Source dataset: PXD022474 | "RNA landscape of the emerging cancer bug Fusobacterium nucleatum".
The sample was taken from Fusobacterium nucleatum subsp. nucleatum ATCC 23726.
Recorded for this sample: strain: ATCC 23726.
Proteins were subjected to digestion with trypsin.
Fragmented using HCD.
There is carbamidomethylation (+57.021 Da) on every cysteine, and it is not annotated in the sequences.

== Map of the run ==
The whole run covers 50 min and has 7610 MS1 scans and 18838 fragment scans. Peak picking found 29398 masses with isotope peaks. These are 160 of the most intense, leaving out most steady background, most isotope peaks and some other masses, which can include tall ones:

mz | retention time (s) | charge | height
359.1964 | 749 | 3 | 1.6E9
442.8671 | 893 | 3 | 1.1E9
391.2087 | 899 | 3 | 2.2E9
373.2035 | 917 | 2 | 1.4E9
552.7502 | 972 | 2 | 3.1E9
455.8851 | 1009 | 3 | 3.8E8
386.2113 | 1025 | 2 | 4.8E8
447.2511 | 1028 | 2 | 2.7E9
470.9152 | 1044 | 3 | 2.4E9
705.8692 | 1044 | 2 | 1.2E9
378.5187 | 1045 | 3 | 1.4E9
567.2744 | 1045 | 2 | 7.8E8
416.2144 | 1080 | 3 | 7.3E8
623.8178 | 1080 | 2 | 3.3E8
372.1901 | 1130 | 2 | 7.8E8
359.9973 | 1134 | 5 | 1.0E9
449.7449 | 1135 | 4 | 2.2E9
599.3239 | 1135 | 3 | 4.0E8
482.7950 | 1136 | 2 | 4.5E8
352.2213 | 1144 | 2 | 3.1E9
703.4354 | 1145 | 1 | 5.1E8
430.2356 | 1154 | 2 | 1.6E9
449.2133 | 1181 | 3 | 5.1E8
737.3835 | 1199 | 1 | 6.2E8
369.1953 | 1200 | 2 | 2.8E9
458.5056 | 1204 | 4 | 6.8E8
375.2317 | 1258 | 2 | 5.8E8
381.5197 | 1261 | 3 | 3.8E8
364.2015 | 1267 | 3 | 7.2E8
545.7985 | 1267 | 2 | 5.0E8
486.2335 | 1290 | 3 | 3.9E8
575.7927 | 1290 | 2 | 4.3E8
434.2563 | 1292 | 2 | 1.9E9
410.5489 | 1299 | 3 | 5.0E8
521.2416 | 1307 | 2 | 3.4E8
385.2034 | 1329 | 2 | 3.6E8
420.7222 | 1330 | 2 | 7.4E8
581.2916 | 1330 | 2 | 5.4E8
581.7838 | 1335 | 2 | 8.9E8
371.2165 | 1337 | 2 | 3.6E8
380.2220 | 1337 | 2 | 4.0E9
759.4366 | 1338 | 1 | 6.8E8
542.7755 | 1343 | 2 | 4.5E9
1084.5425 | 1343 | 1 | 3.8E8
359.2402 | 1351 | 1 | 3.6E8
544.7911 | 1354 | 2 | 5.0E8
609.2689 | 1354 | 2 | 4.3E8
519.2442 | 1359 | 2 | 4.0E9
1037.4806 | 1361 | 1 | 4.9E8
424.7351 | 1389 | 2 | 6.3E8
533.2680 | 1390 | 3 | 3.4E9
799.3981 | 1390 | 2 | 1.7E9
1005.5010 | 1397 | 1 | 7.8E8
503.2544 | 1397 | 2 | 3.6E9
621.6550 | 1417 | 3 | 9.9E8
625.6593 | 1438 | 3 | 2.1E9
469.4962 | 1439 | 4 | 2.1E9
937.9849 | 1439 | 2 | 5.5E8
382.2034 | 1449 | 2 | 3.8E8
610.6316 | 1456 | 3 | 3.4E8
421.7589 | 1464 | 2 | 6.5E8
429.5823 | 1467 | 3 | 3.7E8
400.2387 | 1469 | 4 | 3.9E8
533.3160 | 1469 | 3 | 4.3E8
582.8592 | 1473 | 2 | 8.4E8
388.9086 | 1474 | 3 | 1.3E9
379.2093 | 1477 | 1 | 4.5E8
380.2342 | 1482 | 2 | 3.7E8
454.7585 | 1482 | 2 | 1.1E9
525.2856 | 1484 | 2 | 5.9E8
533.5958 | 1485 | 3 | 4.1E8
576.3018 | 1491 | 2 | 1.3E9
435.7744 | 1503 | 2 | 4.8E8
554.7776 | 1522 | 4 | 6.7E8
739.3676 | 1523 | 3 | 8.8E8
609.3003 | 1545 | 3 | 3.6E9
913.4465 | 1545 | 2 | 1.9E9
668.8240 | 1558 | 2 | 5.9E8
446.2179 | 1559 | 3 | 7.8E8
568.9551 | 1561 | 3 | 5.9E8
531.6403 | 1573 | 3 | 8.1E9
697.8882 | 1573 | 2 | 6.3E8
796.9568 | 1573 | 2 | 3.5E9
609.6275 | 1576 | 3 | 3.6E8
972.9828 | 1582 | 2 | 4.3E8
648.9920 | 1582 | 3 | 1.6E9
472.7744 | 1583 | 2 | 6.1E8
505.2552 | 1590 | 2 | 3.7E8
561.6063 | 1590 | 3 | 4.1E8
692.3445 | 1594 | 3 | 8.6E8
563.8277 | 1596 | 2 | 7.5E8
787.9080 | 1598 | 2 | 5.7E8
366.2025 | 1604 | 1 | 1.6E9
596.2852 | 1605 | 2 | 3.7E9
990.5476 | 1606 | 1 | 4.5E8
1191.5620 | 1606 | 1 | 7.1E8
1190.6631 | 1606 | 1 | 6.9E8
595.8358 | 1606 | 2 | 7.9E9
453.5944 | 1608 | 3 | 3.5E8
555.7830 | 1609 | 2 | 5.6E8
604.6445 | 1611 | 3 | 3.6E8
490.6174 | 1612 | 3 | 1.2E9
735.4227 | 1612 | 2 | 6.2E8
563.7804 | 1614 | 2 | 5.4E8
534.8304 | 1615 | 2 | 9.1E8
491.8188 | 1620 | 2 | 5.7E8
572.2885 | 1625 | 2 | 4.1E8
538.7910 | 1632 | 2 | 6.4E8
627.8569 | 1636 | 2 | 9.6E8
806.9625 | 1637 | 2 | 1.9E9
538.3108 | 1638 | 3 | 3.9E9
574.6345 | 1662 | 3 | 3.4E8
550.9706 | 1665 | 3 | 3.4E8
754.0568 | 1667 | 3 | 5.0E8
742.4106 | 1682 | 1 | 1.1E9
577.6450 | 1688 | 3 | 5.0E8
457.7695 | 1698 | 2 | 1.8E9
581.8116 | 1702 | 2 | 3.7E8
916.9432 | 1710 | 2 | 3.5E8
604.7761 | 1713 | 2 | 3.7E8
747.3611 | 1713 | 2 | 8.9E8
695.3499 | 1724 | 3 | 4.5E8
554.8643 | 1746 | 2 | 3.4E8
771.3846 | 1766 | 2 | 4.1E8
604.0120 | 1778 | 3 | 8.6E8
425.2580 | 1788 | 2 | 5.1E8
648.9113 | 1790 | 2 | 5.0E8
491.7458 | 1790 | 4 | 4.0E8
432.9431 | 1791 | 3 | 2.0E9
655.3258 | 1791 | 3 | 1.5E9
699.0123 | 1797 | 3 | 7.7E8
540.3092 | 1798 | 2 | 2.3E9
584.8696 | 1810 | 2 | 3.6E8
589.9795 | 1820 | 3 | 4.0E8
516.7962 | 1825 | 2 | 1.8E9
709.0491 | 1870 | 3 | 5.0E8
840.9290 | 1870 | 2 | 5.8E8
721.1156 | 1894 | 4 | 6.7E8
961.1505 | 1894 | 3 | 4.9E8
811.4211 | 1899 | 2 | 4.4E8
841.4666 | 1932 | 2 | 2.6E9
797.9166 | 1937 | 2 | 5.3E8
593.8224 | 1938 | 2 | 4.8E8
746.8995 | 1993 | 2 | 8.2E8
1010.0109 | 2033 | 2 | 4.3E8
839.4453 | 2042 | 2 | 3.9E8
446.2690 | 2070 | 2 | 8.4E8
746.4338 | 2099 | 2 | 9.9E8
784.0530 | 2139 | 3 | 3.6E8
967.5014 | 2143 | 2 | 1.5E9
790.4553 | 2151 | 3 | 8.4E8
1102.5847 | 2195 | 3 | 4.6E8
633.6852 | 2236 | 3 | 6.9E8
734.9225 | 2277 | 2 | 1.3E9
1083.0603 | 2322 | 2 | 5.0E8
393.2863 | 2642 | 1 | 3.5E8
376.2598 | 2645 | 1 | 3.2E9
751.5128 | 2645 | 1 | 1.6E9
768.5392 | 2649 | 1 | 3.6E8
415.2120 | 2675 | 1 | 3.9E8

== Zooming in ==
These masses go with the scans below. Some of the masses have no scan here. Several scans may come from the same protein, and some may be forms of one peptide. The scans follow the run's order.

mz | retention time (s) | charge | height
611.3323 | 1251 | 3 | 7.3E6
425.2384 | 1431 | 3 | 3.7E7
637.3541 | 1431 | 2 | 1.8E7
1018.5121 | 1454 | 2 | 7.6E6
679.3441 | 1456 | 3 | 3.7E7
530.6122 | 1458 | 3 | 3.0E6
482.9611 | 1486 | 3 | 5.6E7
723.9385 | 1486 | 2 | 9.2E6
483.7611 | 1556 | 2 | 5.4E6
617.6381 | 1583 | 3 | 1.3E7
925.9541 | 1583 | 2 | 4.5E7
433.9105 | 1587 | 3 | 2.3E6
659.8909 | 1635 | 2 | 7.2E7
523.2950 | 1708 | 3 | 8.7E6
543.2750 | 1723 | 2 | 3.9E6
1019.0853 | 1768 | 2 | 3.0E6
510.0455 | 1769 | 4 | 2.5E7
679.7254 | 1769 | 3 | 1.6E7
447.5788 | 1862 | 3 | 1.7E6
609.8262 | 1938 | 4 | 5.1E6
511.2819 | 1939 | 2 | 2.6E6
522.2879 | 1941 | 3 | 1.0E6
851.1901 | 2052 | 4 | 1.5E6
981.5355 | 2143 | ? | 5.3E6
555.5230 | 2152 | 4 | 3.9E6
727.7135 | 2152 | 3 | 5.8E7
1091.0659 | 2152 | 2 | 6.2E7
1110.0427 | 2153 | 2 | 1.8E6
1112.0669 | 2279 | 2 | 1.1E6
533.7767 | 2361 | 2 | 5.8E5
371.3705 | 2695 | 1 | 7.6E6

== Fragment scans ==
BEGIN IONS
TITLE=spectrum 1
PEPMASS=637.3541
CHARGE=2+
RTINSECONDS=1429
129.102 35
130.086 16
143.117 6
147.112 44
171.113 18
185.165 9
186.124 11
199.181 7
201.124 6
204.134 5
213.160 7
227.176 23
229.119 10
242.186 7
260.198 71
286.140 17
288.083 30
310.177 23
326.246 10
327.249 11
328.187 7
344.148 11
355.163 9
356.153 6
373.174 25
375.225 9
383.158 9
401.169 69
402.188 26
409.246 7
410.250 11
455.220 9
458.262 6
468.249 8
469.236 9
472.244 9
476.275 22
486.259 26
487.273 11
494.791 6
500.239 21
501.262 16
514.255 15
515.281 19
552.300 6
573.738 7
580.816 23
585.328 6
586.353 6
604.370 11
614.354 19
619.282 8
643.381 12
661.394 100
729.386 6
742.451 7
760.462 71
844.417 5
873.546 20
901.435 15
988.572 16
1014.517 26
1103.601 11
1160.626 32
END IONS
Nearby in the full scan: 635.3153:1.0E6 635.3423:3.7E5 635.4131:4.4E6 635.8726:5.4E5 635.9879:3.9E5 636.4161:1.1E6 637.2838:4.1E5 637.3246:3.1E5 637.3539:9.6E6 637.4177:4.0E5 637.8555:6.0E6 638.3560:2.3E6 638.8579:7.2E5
Ions assigned:
147.112 y1 +K
260.198 y2 +L
375.225 y3 +D
476.275 y4 +T
604.370 y5 +K
661.394 y6 +G
760.462 y7 +V
873.546 y8 +L
988.572 y9 +D
494.791 y9^2
1103.601 y10 +D
552.300 y10^2
1160.626 y11 +G
580.816 y11^2
171.113 b2 +IG
286.140 b3 +D
401.169 b4 +D
514.255 b5 +L
1014.517 b10
129.102 y1-H2O
130.086 y1-NH3
242.186 y2-H2O
458.262 y4-H2O
586.353 y5-H2O
643.381 y6-H2O
742.451 y7-H2O
383.158 b4-H2O
143.117 a2
373.174 a4
486.259 a5
185.165 int. LV-CO
186.124 int. GK
201.124 int. DL-CO
213.160 int. LV
229.119 int. DL
288.083 int. GDD
328.187 int. DLV
344.148 int. DDL
Potential peptides:
  IGDDLVGKTDLK (confidence 0.99)

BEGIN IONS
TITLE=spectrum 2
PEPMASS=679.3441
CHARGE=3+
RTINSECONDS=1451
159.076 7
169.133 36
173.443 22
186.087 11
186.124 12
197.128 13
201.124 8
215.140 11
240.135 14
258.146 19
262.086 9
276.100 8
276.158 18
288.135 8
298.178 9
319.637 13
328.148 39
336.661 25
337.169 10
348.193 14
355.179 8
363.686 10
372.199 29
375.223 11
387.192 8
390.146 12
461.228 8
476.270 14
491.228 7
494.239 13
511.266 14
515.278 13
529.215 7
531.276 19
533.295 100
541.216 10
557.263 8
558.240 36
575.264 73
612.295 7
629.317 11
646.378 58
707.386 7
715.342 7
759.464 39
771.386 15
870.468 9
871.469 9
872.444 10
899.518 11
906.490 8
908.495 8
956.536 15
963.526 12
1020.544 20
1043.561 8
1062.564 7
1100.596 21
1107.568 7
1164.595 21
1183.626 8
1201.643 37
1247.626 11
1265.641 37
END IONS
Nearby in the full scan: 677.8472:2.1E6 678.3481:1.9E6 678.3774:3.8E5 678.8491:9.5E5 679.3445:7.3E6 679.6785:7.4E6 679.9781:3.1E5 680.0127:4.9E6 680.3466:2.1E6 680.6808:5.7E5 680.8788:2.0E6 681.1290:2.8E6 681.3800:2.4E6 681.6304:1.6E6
Ions assigned:
276.158 y2 +EK
375.223 y3 +V
476.270 y4 +T
533.295 y5 +G
646.378 y6 +I
759.464 y7 +L
906.490 y8 +M[Oxidation]
963.526 y9 +G
1020.544 y10 +G
1107.568 y11 +S
1164.595 y12 +G
1265.641 y13 +T
186.124 b2 +GK
575.264 b5 +M[Oxidation]QN
288.135 b5^2
336.661 b6^2 +P
771.386 b7 +V
872.444 b8 +T
258.146 y2-H2O
515.278 y5-H2O
899.518 y9-CH4SO
1100.596 y12-CH4SO
1201.643 y13-CH4SO
1247.626 y13-H2O
511.266 b5-CH4SO
558.240 b5-NH3
328.148 b6-NH3^2
707.386 b7-CH4SO
557.263 b12-NH3^2
159.076 int. TG
169.133 int. PV-CO
197.128 int. PV
201.124 int. VT
262.086 int. GGM[Oxidation]
276.100 int. M[Oxidation]Q
298.178 int. PVT
387.192 int. GTVE
390.146 int. M[Oxidation]QN
Potential peptides:
  GKM[Oxidation]QNPVTGSGGM[Oxidation]LIGTVEK (confidence 0.99)

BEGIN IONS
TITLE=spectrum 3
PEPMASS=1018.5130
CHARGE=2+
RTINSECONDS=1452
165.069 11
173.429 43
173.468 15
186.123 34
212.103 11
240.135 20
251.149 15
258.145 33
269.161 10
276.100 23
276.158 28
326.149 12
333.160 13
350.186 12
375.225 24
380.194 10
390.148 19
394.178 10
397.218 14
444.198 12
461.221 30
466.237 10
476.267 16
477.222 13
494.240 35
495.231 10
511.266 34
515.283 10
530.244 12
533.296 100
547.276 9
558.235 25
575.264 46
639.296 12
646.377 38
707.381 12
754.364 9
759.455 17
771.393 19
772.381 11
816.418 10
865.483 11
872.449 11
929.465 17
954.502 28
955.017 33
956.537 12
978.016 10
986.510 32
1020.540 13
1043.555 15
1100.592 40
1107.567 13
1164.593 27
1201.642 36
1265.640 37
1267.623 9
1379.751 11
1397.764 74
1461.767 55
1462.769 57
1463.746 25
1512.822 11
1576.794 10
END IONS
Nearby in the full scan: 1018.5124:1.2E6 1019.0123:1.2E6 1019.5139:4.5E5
Same neutral mass as scan 2, in a different charge state and at about the same time. Recurring here: that scan's y4, y5, y6, y7, y10, y11, y12 and y13.
Ions assigned:
276.158 y2 +EK
375.225 y3 +V
476.267 y4 +T
533.296 y5 +G
646.377 y6 +I
759.455 y7 +L
1020.540 y10 +GGM[Oxidation]
1107.567 y11 +S
1164.593 y12 +G
1265.640 y13 +T
1461.767 y15 +PV
186.123 b2 +GK
333.160 b3 +M[Oxidation]
461.221 b4 +Q
575.264 b5 +N
771.393 b7 +PV
929.465 b9 +TG
639.296 b13^2
258.145 y2-H2O
515.283 y5-H2O
1100.592 y12-CH4SO
1201.642 y13-CH4SO
1397.764 y15-CH4SO
269.161 b3-CH4SO
397.218 b4-CH4SO
444.198 b4-NH3
511.266 b5-CH4SO
558.235 b5-NH3
707.381 b7-CH4SO
754.364 b7-NH3
986.510 prec-CH4SO^2
212.103 int. NP
276.100 int. M[Oxidation]Q
390.148 int. M[Oxidation]QN
1462.769 y15 13C
Potential peptides:
  GKM[Oxidation]QNPVTGSGGM[Oxidation]LIGTVEK (confidence 0.99)

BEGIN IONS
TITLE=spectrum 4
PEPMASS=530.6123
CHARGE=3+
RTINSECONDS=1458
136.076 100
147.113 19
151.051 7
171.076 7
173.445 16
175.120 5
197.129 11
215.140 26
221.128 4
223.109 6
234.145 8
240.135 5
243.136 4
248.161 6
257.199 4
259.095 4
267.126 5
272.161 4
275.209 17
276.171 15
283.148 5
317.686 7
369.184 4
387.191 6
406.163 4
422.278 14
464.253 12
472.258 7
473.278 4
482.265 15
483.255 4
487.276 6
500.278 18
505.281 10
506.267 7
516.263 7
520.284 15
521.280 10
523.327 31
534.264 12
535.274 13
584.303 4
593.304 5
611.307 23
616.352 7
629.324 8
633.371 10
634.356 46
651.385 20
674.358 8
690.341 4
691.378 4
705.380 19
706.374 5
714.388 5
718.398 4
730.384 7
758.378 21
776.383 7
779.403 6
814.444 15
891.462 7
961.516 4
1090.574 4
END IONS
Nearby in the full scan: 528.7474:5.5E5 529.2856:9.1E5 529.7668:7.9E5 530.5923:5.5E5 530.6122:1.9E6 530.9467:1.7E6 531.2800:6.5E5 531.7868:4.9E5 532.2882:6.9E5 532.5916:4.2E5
Ions assigned:
147.113 y1 +K
275.209 y2 +K
422.278 y3 +F
523.327 y4 +T
651.385 y5 +Q
814.444 y6 +Y
961.516 y7 +F
1090.574 y8 +E
674.358 y10^2 +KE
243.136 b2 +EI
500.278 b4 +KE
629.324 b5 +E
776.383 b6 +F
534.264 b8^2 +YQ
257.199 y2-H2O
633.371 y5-H2O
634.356 y5-NH3
317.686 y5-NH3^2
472.258 y7-H2O^2
482.265 b4-H2O
483.255 b4-NH3
611.307 b5-H2O
758.378 b6-H2O
215.140 a2
259.095 int. EE
276.171 int. FK
387.191 int. KEE
406.163 int. EEF
505.281 int. QTFK
136.076 immonium Y
Potential peptides:
  EIKEEFYQTFKK (confidence 0.99)

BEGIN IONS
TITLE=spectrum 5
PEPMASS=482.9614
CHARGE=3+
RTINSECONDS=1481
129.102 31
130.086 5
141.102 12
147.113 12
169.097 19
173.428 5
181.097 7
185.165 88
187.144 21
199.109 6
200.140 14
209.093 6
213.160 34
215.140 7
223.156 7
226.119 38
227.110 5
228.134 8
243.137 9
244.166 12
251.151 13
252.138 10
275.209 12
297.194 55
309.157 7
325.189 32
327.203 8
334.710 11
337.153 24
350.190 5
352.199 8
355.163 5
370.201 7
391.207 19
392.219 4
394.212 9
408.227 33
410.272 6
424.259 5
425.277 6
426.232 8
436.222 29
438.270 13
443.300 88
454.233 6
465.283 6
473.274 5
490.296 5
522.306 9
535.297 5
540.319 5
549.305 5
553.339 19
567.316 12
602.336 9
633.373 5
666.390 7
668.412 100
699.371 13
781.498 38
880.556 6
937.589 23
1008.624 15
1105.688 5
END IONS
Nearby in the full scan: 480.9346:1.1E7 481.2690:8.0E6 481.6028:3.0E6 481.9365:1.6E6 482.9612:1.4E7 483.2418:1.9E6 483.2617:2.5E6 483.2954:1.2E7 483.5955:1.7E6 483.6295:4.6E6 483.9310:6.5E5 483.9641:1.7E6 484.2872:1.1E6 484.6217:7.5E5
Ions assigned:
147.113 y1 +K
275.209 y2 +K
443.300 y4 +PA
668.412 y6 +PQ
334.710 y6^2
781.498 y7 +L
880.556 y8 +V
937.589 y9 +G
1008.624 y10 +A
1105.688 y11 +P
553.339 y11^2
213.160 b2 +VI
567.316 b6
666.390 b7 +V
129.102 y1-H2O
130.086 y1-NH3
549.305 b6-H2O
185.165 a2
141.102 int. PA-CO
169.097 int. PA
200.140 int. AK
215.140 int. IE-CO
226.119 int. PQ
228.134 int. AGV
243.137 int. IE
297.194 int. PAK
325.189 int. PAGV
355.163 int. EPAG
394.212 int. PQPA
438.270 int. VLPQ
522.306 int. PQPAK
Potential peptides:
  VIEPAGVLPQPAKK (confidence 0.99)

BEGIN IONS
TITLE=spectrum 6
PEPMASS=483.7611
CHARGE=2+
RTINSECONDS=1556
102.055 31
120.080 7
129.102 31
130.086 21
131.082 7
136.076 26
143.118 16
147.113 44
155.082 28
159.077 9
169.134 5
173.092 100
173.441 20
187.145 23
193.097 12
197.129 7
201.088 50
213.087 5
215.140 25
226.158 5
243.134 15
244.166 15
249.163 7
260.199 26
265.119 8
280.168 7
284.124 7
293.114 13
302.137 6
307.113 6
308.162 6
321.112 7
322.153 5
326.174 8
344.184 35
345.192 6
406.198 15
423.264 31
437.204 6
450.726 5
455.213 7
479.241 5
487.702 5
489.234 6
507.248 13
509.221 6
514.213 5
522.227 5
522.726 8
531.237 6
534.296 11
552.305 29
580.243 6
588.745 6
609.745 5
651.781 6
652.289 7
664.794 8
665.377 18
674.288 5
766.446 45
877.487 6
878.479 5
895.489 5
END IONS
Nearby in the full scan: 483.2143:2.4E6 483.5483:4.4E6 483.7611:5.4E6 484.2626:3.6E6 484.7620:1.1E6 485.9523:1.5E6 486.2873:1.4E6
Ions assigned:
147.113 y1 +K
260.199 y2 +L
423.264 y3 +Y
552.305 y4 +E
665.377 y5 +L
766.446 y6 +T
895.489 y7 +E
201.088 b2 +AE
302.137 b3 +T
129.102 y1-H2O
130.086 y1-NH3
534.296 y4-H2O
877.487 y7-H2O
284.124 b3-H2O
173.092 a2
187.145 int. TL-CO
197.129 int. TL-H2O
215.140 int. TL
243.134 int. LE
265.119 int. EY-CO
293.114 int. EY
326.174 int. ETL-H2O
344.184 int. ETL
406.198 int. LEY
507.248 int. TLEY
102.055 immonium E
136.076 immonium Y
Potential peptides:
  AETLEYLK (confidence 0.99)

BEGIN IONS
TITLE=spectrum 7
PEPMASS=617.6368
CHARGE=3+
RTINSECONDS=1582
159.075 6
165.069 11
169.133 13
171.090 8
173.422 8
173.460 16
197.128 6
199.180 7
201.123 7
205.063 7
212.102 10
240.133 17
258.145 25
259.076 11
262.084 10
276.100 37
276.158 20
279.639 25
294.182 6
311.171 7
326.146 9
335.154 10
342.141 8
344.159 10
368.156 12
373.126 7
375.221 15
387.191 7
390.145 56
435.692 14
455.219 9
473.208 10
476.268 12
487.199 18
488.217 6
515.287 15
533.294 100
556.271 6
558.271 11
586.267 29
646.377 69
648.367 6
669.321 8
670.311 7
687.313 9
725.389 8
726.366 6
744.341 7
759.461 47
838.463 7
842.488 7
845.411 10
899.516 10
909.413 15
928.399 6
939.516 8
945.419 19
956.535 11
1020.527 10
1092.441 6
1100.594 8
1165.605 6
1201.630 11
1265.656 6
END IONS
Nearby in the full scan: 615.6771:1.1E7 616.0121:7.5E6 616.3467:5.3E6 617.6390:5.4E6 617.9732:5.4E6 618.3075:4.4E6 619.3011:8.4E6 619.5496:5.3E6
Against scan 2, this peptide measures about 185.12 Da lighter. Shared peaks include that scan's y2, y3, y4, y5, y6, y7, y10 and y13. Moved by the same mass: scan 2's b5 to 390.145 (b3 here), b7 to 586.267 (b5 here), b8 to 687.313 (b6 here).
Ions assigned:
276.158 y2 +EK
375.221 y3 +V
476.268 y4 +T
533.294 y5 +G
646.377 y6 +I
759.461 y7 +L
1020.527 y10 +GGM[Oxidation]
1265.656 y13 +TGS
276.100 b2 +M[Oxidation]Q
390.145 b3 +N
487.199 b4 +P
586.267 b5 +V
687.313 b6 +T
744.341 b7 +G
945.419 b10 +SGG
1092.441 b11 +M[Oxidation]
258.145 y2-H2O
515.287 y5-H2O
899.516 y9-CH4SO
1100.594 y12-CH4SO
212.102 b2-CH4SO
259.076 b2-NH3
326.146 b3-CH4SO
928.399 b10-NH3
558.271 a5
159.075 int. TG
169.133 int. PV-CO
197.128 int. PV
201.123 int. VT
205.063 int. GM[Oxidation]
262.084 int. GGM[Oxidation]
311.171 int. NPV
387.191 int. GTVE
Potential peptides:
  M[Oxidation]QNPVTGSGGM[Oxidation]LIGTVEK (confidence 0.99)

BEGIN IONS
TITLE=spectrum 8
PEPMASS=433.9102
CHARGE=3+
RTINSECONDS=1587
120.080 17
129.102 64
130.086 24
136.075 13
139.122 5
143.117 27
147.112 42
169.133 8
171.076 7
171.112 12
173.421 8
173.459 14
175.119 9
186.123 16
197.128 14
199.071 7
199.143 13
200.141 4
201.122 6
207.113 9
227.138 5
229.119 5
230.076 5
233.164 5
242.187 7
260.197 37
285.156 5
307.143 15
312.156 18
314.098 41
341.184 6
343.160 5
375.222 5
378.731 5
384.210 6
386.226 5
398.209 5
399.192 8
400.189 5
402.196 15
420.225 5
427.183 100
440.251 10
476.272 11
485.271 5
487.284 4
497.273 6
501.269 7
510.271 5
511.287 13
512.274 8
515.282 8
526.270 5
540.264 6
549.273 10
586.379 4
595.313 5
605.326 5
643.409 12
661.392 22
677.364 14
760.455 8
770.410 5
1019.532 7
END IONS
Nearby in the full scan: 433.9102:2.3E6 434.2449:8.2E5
Compared with scan 1, this peptide measures about 26.02 Da heavier. Recurring here: that scan's y1, y2, y3, y4, y6 and y7. Shifted by that mass: that scan's b2 to 197.128, b3 to 312.156, b4 to 427.183, b5 to 540.264.
Ions assigned:
147.112 y1 +K
260.197 y2 +L
375.222 y3 +D
476.272 y4 +T
661.392 y6 +GK
760.455 y7 +V
197.128 b2 +[Delta:H(2)C(2)]-IG
312.156 b3 +D
427.183 b4 +D
540.264 b5 +L
129.102 y1-H2O
130.086 y1-NH3
242.187 y2-H2O
169.133 a2
512.274 a5
402.196 int. GKTD
Potential peptides:
  [Delta:H(2)C(2)]-IGDDLVGKTDLK (confidence 0.90)

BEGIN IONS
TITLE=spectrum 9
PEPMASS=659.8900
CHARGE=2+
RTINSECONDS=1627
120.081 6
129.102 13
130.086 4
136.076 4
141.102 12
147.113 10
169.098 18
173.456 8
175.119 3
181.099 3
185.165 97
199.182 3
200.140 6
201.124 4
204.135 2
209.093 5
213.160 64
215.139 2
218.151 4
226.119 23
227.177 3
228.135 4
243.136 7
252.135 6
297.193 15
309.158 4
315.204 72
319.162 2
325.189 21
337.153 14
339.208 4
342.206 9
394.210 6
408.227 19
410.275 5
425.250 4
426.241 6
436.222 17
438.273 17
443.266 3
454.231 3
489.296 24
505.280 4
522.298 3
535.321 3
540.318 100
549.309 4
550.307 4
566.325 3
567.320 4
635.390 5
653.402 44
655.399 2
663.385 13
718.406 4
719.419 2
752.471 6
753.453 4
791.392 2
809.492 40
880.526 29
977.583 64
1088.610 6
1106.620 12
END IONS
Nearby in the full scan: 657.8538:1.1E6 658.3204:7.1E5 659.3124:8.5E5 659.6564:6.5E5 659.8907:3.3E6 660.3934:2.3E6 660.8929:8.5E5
Relative to scan 5, the neutral mass is about 128.10 Da lighter. The peaks in common include scan 5's b2, b6 and y1. Shifted by that mass: that scan's y4 to 315.204 (y3 here), y6 to 540.318 (y5 here), y7 to 653.402 (y6 here), y8 to 752.471 (y7 here), y9 to 809.492 (y8 here).
Ions assigned:
147.113 y1 +K
218.151 y2 +A
315.204 y3 +P
443.266 y4 +Q
540.318 y5 +P
653.402 y6 +L
752.471 y7 +V
809.492 y8 +G
880.526 y9 +A
977.583 y10 +P
489.296 y10^2
1106.620 y11 +E
213.160 b2 +VI
342.206 b3 +E
567.320 b6 +PAG
129.102 y1-H2O
130.086 y1-NH3
200.140 y2-H2O
201.124 y2-NH3
297.193 y3-H2O
425.250 y4-H2O
426.241 y4-NH3
1088.610 y11-H2O
549.309 b6-H2O
185.165 a2
141.102 int. PA-CO
169.098 int. PA
215.139 int. IE-CO
226.119 int. PQ
228.135 int. AGV
243.136 int. IE
325.189 int. PAGV
394.210 int. PQPA
438.273 int. VLPQ
Potential peptides:
  VIEPAGVLPQPAK (confidence 0.99)

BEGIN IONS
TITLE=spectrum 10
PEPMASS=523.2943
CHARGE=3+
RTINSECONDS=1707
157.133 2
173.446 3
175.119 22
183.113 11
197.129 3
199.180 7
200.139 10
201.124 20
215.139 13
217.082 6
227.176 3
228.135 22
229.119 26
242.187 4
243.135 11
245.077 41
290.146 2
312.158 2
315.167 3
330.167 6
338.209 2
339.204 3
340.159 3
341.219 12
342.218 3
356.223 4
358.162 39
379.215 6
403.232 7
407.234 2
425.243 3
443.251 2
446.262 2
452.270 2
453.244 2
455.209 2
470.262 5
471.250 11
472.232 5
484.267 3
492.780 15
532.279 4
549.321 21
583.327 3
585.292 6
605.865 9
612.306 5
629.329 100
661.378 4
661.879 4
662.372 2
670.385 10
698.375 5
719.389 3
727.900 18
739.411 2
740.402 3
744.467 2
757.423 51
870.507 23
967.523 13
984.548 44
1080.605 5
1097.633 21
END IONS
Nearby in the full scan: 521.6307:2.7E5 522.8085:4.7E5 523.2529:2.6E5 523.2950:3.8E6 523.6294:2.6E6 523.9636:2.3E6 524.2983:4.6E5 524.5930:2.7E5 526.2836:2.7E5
Ions assigned:
175.119 y1 +R
290.146 y2 +D
403.232 y3 +I
532.279 y4 +E
629.329 y5 +P
315.167 y5^2
757.423 y6 +K
379.215 y6^2
870.507 y7 +I
984.548 y8 +N
492.780 y8^2
1097.633 y9 +I
549.321 y9^2
605.865 y10^2 +I
670.385 y11^2 +E
727.900 y12^2 +D
229.119 b2 +ID
358.162 b3 +E
471.250 b4 +I
698.375 b6 +IN
583.327 b10^2
612.306 y5-NH3
739.411 y6-H2O
740.402 y6-NH3
967.523 y8-NH3
484.267 y8-NH3^2
1080.605 y9-NH3
661.378 y11-H2O^2
719.389 y12-NH3^2
201.124 a2
330.167 a3
443.251 a4
199.180 int. II-CO
200.139 int. IN-CO
215.139 int. EI-CO
217.082 int. DE-CO
227.176 int. II
228.135 int. IN
242.187 int. IK
243.135 int. EI
245.077 int. DE
341.219 int. IIN
470.262 int. EIIN
661.879 y11-H2O^2 13C
Potential peptides:
  IDEIINIKPEIDR (confidence 0.99)

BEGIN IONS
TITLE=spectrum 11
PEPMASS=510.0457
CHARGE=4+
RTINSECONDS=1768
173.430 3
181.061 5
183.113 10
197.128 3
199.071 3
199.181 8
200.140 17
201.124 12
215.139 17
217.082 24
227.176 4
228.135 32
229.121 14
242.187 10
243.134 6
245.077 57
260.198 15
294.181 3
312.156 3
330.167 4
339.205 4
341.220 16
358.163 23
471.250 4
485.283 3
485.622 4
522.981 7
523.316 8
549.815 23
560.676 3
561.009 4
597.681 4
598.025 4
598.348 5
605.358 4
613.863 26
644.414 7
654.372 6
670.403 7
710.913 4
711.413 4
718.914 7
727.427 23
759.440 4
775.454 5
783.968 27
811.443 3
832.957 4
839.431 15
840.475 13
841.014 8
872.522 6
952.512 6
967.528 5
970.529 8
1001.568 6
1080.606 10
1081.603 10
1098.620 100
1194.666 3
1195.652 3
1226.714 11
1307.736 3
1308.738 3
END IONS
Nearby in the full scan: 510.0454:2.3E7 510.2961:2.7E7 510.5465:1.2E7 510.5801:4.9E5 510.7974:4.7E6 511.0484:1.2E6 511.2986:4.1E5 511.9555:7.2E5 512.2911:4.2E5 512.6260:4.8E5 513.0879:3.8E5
Relative to scan 10, this peptide measures about 469.29 Da heavier. Recurring here: that scan's b2, b3 and b4. Shifted by that mass: that scan's y1 to 644.414 (y5 here), y2 to 759.440 (y6 here), y3 to 872.522 (y7 here), y4 to 1001.568 (y8 here), y5 to 1098.620 (y9 here).
Ions assigned:
260.198 y2 +IK
644.414 y5 +RVE
759.440 y6 +D
872.522 y7 +I
1001.568 y8 +E
1098.620 y9 +P
549.815 y9^2
1226.714 y10 +K
613.863 y10^2
670.403 y11^2 +I
727.427 y12^2 +N
485.283 y12^3
783.968 y13^2 +I
522.981 y13^3
560.676 y14^3 +I
229.121 b2 +ID
358.163 b3 +E
471.250 b4 +I
242.187 y2-H2O
1080.606 y9-H2O
1081.603 y9-NH3
718.914 y12-NH3^2
775.454 y13-NH3^2
201.124 a2
330.167 a3
199.181 int. II-CO
200.140 int. IN-CO
215.139 int. EI-CO
217.082 int. DE-CO
227.176 int. II
228.135 int. IN
243.134 int. EI
245.077 int. DE
341.220 int. IIN
523.316 y13^3 13C
561.009 y14^3 13C
Potential peptides:
  IDEIINIKPEIDRVEIK (confidence 0.99)

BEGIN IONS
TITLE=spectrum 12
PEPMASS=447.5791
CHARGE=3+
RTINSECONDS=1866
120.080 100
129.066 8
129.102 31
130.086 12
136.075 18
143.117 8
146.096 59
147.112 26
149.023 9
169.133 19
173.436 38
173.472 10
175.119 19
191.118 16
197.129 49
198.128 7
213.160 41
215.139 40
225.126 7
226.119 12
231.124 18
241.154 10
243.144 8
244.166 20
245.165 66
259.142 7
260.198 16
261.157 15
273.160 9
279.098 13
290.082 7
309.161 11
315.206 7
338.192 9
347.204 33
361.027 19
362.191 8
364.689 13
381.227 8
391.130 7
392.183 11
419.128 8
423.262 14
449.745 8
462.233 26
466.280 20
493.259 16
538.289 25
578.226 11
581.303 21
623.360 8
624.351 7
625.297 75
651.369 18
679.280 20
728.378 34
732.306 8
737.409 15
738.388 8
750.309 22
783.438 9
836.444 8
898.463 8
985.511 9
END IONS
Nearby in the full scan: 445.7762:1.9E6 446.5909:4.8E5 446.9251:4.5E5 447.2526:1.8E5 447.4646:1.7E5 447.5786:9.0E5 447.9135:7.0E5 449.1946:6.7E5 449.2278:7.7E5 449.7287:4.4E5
Ions assigned:
175.119 y1 +R
466.280 y3 +KY
581.303 y4 +D
728.378 y5 +F
364.689 y5^2
898.463 y7 +GL
449.745 y7^2
985.511 y8 +S
493.259 y8^2
225.126 b2-H2O
215.139 a2
120.080 immonium F
136.075 immonium Y
Potential peptides:
  EILSGLFDKYR (confidence 0.99)

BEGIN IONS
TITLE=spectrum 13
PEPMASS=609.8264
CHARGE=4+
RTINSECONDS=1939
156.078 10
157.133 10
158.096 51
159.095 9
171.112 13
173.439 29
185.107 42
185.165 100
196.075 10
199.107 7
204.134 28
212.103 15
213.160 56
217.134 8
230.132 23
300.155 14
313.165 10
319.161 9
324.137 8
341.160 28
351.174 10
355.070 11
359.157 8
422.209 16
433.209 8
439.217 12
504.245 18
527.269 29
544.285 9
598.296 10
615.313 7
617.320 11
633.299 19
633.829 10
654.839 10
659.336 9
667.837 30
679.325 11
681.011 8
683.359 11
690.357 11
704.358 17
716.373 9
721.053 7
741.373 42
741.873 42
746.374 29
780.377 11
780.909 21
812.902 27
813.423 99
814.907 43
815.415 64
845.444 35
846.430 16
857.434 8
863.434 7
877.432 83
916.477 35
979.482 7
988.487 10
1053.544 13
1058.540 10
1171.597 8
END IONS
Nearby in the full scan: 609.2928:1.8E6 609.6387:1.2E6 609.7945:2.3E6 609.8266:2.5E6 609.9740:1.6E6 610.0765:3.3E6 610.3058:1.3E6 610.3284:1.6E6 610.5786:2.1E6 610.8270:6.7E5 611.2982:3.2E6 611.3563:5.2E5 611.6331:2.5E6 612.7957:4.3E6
Ions assigned:
204.134 y2 +GK
319.161 y3 +D
433.209 y4 +N
504.245 y5 +A
746.374 y7 +LE
845.444 y8 +V
916.477 y9 +A
1053.544 y10 +H
527.269 y10^2
812.902 y15^2
704.358 y20^3
213.160 b2 +IV
1171.597 b11
780.909 y15-CH4SO^2
185.165 a2
300.155 int. IAD
359.157 int. ADAT
Potential peptides:
  IVIADATKPM[Oxidation]DVLHAVLEANDGK (confidence 0.99)

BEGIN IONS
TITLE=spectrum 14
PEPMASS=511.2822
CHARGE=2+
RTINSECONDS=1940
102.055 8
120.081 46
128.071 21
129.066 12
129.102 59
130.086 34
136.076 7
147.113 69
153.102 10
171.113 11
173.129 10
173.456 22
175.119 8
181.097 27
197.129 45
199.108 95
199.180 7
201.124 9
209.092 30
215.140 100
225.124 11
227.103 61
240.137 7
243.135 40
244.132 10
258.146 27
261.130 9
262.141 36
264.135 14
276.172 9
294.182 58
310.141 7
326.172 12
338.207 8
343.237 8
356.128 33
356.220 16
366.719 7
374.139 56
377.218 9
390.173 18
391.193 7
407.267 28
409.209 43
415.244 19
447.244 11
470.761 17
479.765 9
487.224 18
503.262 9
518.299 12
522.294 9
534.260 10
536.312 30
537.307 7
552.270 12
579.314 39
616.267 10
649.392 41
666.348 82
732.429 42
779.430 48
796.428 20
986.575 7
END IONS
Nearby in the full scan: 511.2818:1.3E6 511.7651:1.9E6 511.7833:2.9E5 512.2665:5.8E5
Compared with scan 12, the neutral mass is about 319.17 Da lighter. Moved by the same mass: scan 12's y3 to 147.113 (y1 here), y4 to 262.141 (y2 here), y5 to 409.209 (y3 here), y8 to 666.348 (y6 here).
Ions assigned:
147.113 y1 +K
262.141 y2 +D
409.209 y3 +F
522.294 y4 +L
579.314 y5 +G
666.348 y6 +S
779.430 y7 +L
243.135 b2 +EI
356.220 b3 +L
129.102 y1-H2O
130.086 y1-NH3
244.132 y2-H2O
225.124 b2-H2O
338.207 b3-H2O
102.055 a1
215.140 a2
240.137 int. LSG-H2O
258.146 int. LSG
120.081 immonium F
Potential peptides:
  EILSGLFDK (confidence 0.98)

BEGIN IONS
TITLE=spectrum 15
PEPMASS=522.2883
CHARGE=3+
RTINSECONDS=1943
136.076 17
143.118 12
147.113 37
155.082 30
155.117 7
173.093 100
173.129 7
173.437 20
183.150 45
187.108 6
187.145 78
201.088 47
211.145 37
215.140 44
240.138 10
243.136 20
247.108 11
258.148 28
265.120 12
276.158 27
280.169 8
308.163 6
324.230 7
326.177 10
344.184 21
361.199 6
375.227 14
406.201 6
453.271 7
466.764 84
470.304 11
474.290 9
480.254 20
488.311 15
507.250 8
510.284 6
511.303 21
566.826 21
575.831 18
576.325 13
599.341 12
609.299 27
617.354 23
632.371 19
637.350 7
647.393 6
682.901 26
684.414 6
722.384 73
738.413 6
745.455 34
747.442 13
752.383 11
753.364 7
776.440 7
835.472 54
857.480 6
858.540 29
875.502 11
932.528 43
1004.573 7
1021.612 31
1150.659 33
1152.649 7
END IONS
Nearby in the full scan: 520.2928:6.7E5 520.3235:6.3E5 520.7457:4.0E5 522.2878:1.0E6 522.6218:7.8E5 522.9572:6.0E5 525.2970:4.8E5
Against scan 6, the neutral mass is about 598.34 Da heavier. Shared peaks include scan 6's b2 and y1. Shifted by that mass: that scan's y2 to 858.540 (y7 here), y3 to 1021.612 (y8 here), y4 to 1150.659 (y9 here).
Ions assigned:
147.113 y1 +K
276.158 y2 +E
375.227 y3 +V
488.311 y4 +L
617.354 y5 +E
745.455 y6 +K
858.540 y7 +L
1021.612 y8 +Y
511.303 y8^2
1150.659 y9 +E
575.831 y9^2
632.371 y10^2 +L
682.901 y11^2 +T
201.088 b2 +AE
258.148 y2-H2O
470.304 y4-H2O
599.341 y5-H2O
1004.573 y8-NH3
566.826 y9-H2O^2
738.413 y12-H2O^2
173.093 a2
326.177 int. ETL-H2O
344.184 int. ETL
406.201 int. LEY
507.250 int. TLEY
136.076 immonium Y
Potential peptides:
  AETLEYLKELVEK (confidence 0.99)

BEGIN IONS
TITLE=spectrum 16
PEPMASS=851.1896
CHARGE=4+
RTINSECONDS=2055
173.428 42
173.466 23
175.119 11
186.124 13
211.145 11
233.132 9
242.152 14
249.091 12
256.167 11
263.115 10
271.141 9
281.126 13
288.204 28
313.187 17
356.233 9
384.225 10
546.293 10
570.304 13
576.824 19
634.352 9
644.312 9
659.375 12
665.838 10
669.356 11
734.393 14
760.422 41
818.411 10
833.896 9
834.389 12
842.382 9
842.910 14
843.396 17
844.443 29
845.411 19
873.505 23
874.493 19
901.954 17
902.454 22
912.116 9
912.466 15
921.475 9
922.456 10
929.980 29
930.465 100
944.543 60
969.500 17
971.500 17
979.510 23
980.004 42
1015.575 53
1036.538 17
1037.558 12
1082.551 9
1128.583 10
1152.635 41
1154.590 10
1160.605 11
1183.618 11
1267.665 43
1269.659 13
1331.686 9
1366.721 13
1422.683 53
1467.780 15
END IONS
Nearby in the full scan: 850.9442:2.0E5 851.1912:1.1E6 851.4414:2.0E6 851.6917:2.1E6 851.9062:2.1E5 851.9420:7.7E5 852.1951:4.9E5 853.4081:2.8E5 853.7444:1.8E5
Ions assigned:
175.119 y1 +R
288.204 y2 +L
546.293 y4 +EE
659.375 y5 +L
760.422 y6 +T
873.505 y7 +I
944.543 y8 +A
1015.575 y9 +A
1152.635 y10 +H
576.824 y10^2
1267.665 y11 +D
1366.721 y12 +V
1467.780 y13 +T
734.393 y13^2
844.443 y15^2 +GY
901.954 y16^2 +N[Deamidated]
930.465 y17^2 +G
980.004 y18^2 +V
1036.538 y19^2 +I
256.167 b3 +AAL
313.187 b4 +G
384.225 b5 +A
669.356 b8 +EGV
969.500 b11 +GKD
1183.618 b13 +IT
665.838 b14^2 +M[Oxidation]
356.233 a5
186.124 int. GK
242.152 int. ALG
249.091 int. TM[Oxidation]
902.454 y16^2 13C
Potential peptides:
  AALGAEGVGKDITM[Oxidation]IVGN[Deamidated]GYTVDHAAITLEELR (confidence 0.90)

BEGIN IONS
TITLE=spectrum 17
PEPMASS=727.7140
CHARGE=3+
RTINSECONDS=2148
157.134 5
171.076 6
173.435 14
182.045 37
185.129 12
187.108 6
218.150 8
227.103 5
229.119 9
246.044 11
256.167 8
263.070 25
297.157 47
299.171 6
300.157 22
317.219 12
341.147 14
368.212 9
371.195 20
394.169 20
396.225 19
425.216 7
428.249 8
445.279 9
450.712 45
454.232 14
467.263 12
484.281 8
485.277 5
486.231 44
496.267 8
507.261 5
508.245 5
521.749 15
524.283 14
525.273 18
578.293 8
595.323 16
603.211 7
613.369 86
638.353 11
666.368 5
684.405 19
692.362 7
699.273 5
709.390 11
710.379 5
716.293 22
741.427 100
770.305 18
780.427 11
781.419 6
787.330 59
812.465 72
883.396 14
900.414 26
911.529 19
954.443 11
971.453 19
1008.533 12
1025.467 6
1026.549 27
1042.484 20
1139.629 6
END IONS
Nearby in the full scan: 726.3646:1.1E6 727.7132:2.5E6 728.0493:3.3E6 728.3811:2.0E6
Ions assigned:
218.150 y2 +AK
317.219 y3 +V
445.279 y4 +Q
613.369 y6 +PA
684.405 y7 +A
741.427 y8 +G
812.465 y9 +A
911.529 y10 +V
263.070 b2 +DM[Oxidation]
603.211 b5 +PEN
716.293 b6 +L
787.330 b7 +A
900.414 b8 +L
971.453 b9 +A
1042.484 b10 +A
428.249 y4-NH3
699.273 b6-NH3
770.305 b7-NH3
883.396 b8-NH3
1025.467 b10-NH3
157.134 int. LA-CO
185.129 int. LA
227.103 int. PE
229.119 int. LD
256.167 int. ALA
297.157 int. PAQ
299.171 int. NLA
300.157 int. ALD
341.147 int. PEN
371.195 int. AALD
396.225 int. PAQV
454.232 int. PENL
467.263 int. PAQVA
638.353 int. PENLAL
Potential peptides:
  DM[Oxidation]PENLALAALDVAGAPAQVAK (confidence 0.99)

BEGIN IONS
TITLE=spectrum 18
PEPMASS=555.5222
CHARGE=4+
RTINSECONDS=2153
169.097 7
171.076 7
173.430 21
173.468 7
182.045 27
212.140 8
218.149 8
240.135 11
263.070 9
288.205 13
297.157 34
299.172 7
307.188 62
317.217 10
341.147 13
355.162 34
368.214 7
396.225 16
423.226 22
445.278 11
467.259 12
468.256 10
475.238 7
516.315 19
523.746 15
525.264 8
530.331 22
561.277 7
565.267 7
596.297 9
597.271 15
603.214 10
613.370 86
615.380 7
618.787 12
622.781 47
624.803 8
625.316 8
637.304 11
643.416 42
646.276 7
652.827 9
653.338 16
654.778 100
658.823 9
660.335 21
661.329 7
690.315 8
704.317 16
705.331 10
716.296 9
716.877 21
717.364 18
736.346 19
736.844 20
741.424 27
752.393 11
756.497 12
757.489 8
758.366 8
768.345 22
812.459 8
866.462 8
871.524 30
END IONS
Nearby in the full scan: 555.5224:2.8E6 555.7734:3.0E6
Against scan 17, the neutral mass is about 37.94 Da heavier. Recurring here: that scan's b5, b6, y2, y3, y4, y6, y8 and y9.
Ions assigned:
218.149 y2 +AK
317.217 y3 +V
445.278 y4 +Q
516.315 y5 +A
613.370 y6 +P
307.188 y6^2
741.424 y8 +GA
812.459 y9 +A
660.335 y14^2
716.877 y15^2 +L
752.393 y16^2 +A
263.070 b2 +DM[Oxidation]
603.214 b5 +PEN
716.296 b6 +L
523.746 y11-H2O^2
240.135 int. APA
297.157 int. PAQ
299.172 int. NLA
341.147 int. PEN
396.225 int. PAQV
467.259 int. PAQVA
525.264 int. PENLA
Potential peptides:
  DM[Oxidation]PENLALAALDVAGAPAQVAK, carrying a calcium ion in place of two protons (+37.947 Da) at an undetermined site (confidence 0.90)

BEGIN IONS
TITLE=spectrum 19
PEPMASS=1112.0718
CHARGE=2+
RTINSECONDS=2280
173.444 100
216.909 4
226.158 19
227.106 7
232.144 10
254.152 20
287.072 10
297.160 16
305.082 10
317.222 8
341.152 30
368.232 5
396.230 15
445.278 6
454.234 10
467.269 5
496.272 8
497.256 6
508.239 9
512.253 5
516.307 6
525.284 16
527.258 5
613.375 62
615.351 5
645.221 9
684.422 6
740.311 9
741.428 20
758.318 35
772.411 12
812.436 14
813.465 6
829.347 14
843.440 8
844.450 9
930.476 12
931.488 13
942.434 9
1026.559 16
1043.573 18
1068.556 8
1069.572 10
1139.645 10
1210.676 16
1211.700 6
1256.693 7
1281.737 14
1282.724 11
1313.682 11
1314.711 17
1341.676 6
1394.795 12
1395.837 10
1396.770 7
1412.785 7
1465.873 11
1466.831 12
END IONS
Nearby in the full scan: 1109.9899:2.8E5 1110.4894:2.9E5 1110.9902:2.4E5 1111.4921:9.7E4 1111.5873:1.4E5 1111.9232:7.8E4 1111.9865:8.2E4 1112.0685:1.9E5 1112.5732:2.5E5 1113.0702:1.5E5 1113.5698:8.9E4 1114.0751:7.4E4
Relative to scan 17, this peptide measures about 42.01 Da heavier. Recurring here: that scan's y3, y4, y6 and y8. Shifted by that mass: scan 17's b2 to 305.082, b5 to 645.221, b6 to 758.318, b7 to 829.347, b8 to 942.434.
Ions assigned:
317.222 y3 +VAK
445.278 y4 +Q
516.307 y5 +A
613.375 y6 +P
741.428 y8 +GA
1026.559 y11 +DVA
1139.645 y12 +L
1210.676 y13 +A
1281.737 y14 +A
1394.795 y15 +L
305.082 b2 +[Acetyl]-DM[Oxidation]
645.221 b5 +PEN
758.318 b6 +L
829.347 b7 +A
942.434 b8 +L
287.072 b2-H2O
454.234 int. PENL
Potential peptides:
  [Acetyl]-DM[Oxidation]PENLALAALDVAGAPAQVAK (confidence 0.90)

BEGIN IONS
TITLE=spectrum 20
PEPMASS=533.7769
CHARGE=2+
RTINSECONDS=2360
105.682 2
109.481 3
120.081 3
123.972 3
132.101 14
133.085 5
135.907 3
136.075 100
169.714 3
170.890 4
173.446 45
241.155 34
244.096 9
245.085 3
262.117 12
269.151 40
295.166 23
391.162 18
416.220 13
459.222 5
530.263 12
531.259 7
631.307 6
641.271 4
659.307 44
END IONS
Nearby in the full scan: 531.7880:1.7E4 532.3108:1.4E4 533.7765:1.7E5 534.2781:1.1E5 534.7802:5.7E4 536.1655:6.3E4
Ions assigned:
132.101 y1 +L
295.166 y2 +Y
269.151 b2 +[Delta:H(2)C(2)]-EI
416.220 b3 +F
530.263 b4 +N
659.307 b5 +E
241.155 a2
631.307 a5
262.117 int. FN
391.162 int. FNE
120.081 immonium F
136.075 immonium Y
Potential peptides:
  [Delta:H(2)C(2)]-EIFNEIYL (confidence 0.45)
  [Delta:H(2)C(2)]-EIFNELYL (confidence 0.45)
The I/L forms fit the peaks equally well.

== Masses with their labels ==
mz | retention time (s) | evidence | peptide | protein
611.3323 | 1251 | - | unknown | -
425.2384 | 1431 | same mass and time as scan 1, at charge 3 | IGDDLVGKTDLK | kdd
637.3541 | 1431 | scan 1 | IGDDLVGKTDLK | kdd
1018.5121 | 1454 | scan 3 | GKM[Oxidation]QNPVTGSGGM[Oxidation]LIGTVEK | kdd
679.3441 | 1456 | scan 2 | GKM[Oxidation]QNPVTGSGGM[Oxidation]LIGTVEK | kdd
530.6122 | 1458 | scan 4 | EIKEEFYQTFKK | amaA
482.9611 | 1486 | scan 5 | VIEPAGVLPQPAKK | kdd
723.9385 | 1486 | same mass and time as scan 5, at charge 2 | VIEPAGVLPQPAKK | kdd
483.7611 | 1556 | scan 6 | AETLEYLK | amaA
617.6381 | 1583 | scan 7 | M[Oxidation]QNPVTGSGGM[Oxidation]LIGTVEK | kdd
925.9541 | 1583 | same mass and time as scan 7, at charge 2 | M[Oxidation]QNPVTGSGGM[Oxidation]LIGTVEK | kdd
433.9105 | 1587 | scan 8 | [Delta:H(2)C(2)]-IGDDLVGKTDLK | kdd
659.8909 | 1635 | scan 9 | VIEPAGVLPQPAK | kdd
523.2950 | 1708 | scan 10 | IDEIINIKPEIDR | kdd
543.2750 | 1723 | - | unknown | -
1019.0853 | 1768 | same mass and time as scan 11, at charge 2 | IDEIINIKPEIDRVEIK | kdd
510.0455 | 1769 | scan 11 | IDEIINIKPEIDRVEIK | kdd
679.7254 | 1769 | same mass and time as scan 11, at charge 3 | IDEIINIKPEIDRVEIK | kdd
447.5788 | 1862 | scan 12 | EILSGLFDKYR | amaA
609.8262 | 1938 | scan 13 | IVIADATKPM[Oxidation]DVLHAVLEANDGK | a variant or close relative of kdd
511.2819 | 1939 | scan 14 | EILSGLFDK | amaA
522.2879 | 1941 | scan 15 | AETLEYLKELVEK | amaA
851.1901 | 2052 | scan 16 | AALGAEGVGKDITM[Oxidation]IVGN[Deamidated]GYTVDHAAITLEELR | kdd
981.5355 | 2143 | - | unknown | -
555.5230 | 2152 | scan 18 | DM[Oxidation]PENLALAALDVAGAPAQVAK with a calcium ion in place of two protons (+37.947 Da); the site is not settled | kdd
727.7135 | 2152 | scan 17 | DM[Oxidation]PENLALAALDVAGAPAQVAK | kdd
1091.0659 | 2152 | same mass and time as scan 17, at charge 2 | DM[Oxidation]PENLALAALDVAGAPAQVAK | kdd
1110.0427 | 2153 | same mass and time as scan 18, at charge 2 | DM[Oxidation]PENLALAALDVAGAPAQVAK with a calcium ion in place of two protons (+37.947 Da); the site is not settled | kdd
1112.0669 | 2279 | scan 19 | [Acetyl]-DM[Oxidation]PENLALAALDVAGAPAQVAK | kdd
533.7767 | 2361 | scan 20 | [Delta:H(2)C(2)]-EIFNEIYL (I or L uncertain) | kdd
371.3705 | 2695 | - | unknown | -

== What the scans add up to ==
- Scans 1, 2, 3, 5, 7, 8, 9, 10, 11, 13, 16, 17, 18, 19 and 20: 11 peptides of L-erythro-3,5-diaminohexanoate dehydrogenase (kdd, Q8RHX3) or of its close relatives.
- Scans 4, 6, 12, 14 and 15: 5 peptides of Peptidase M20 domain-containing protein 2 (amaA, D5RD34). These scans cover residues 6-16, 244-256 and 381-392 of its 392 residues.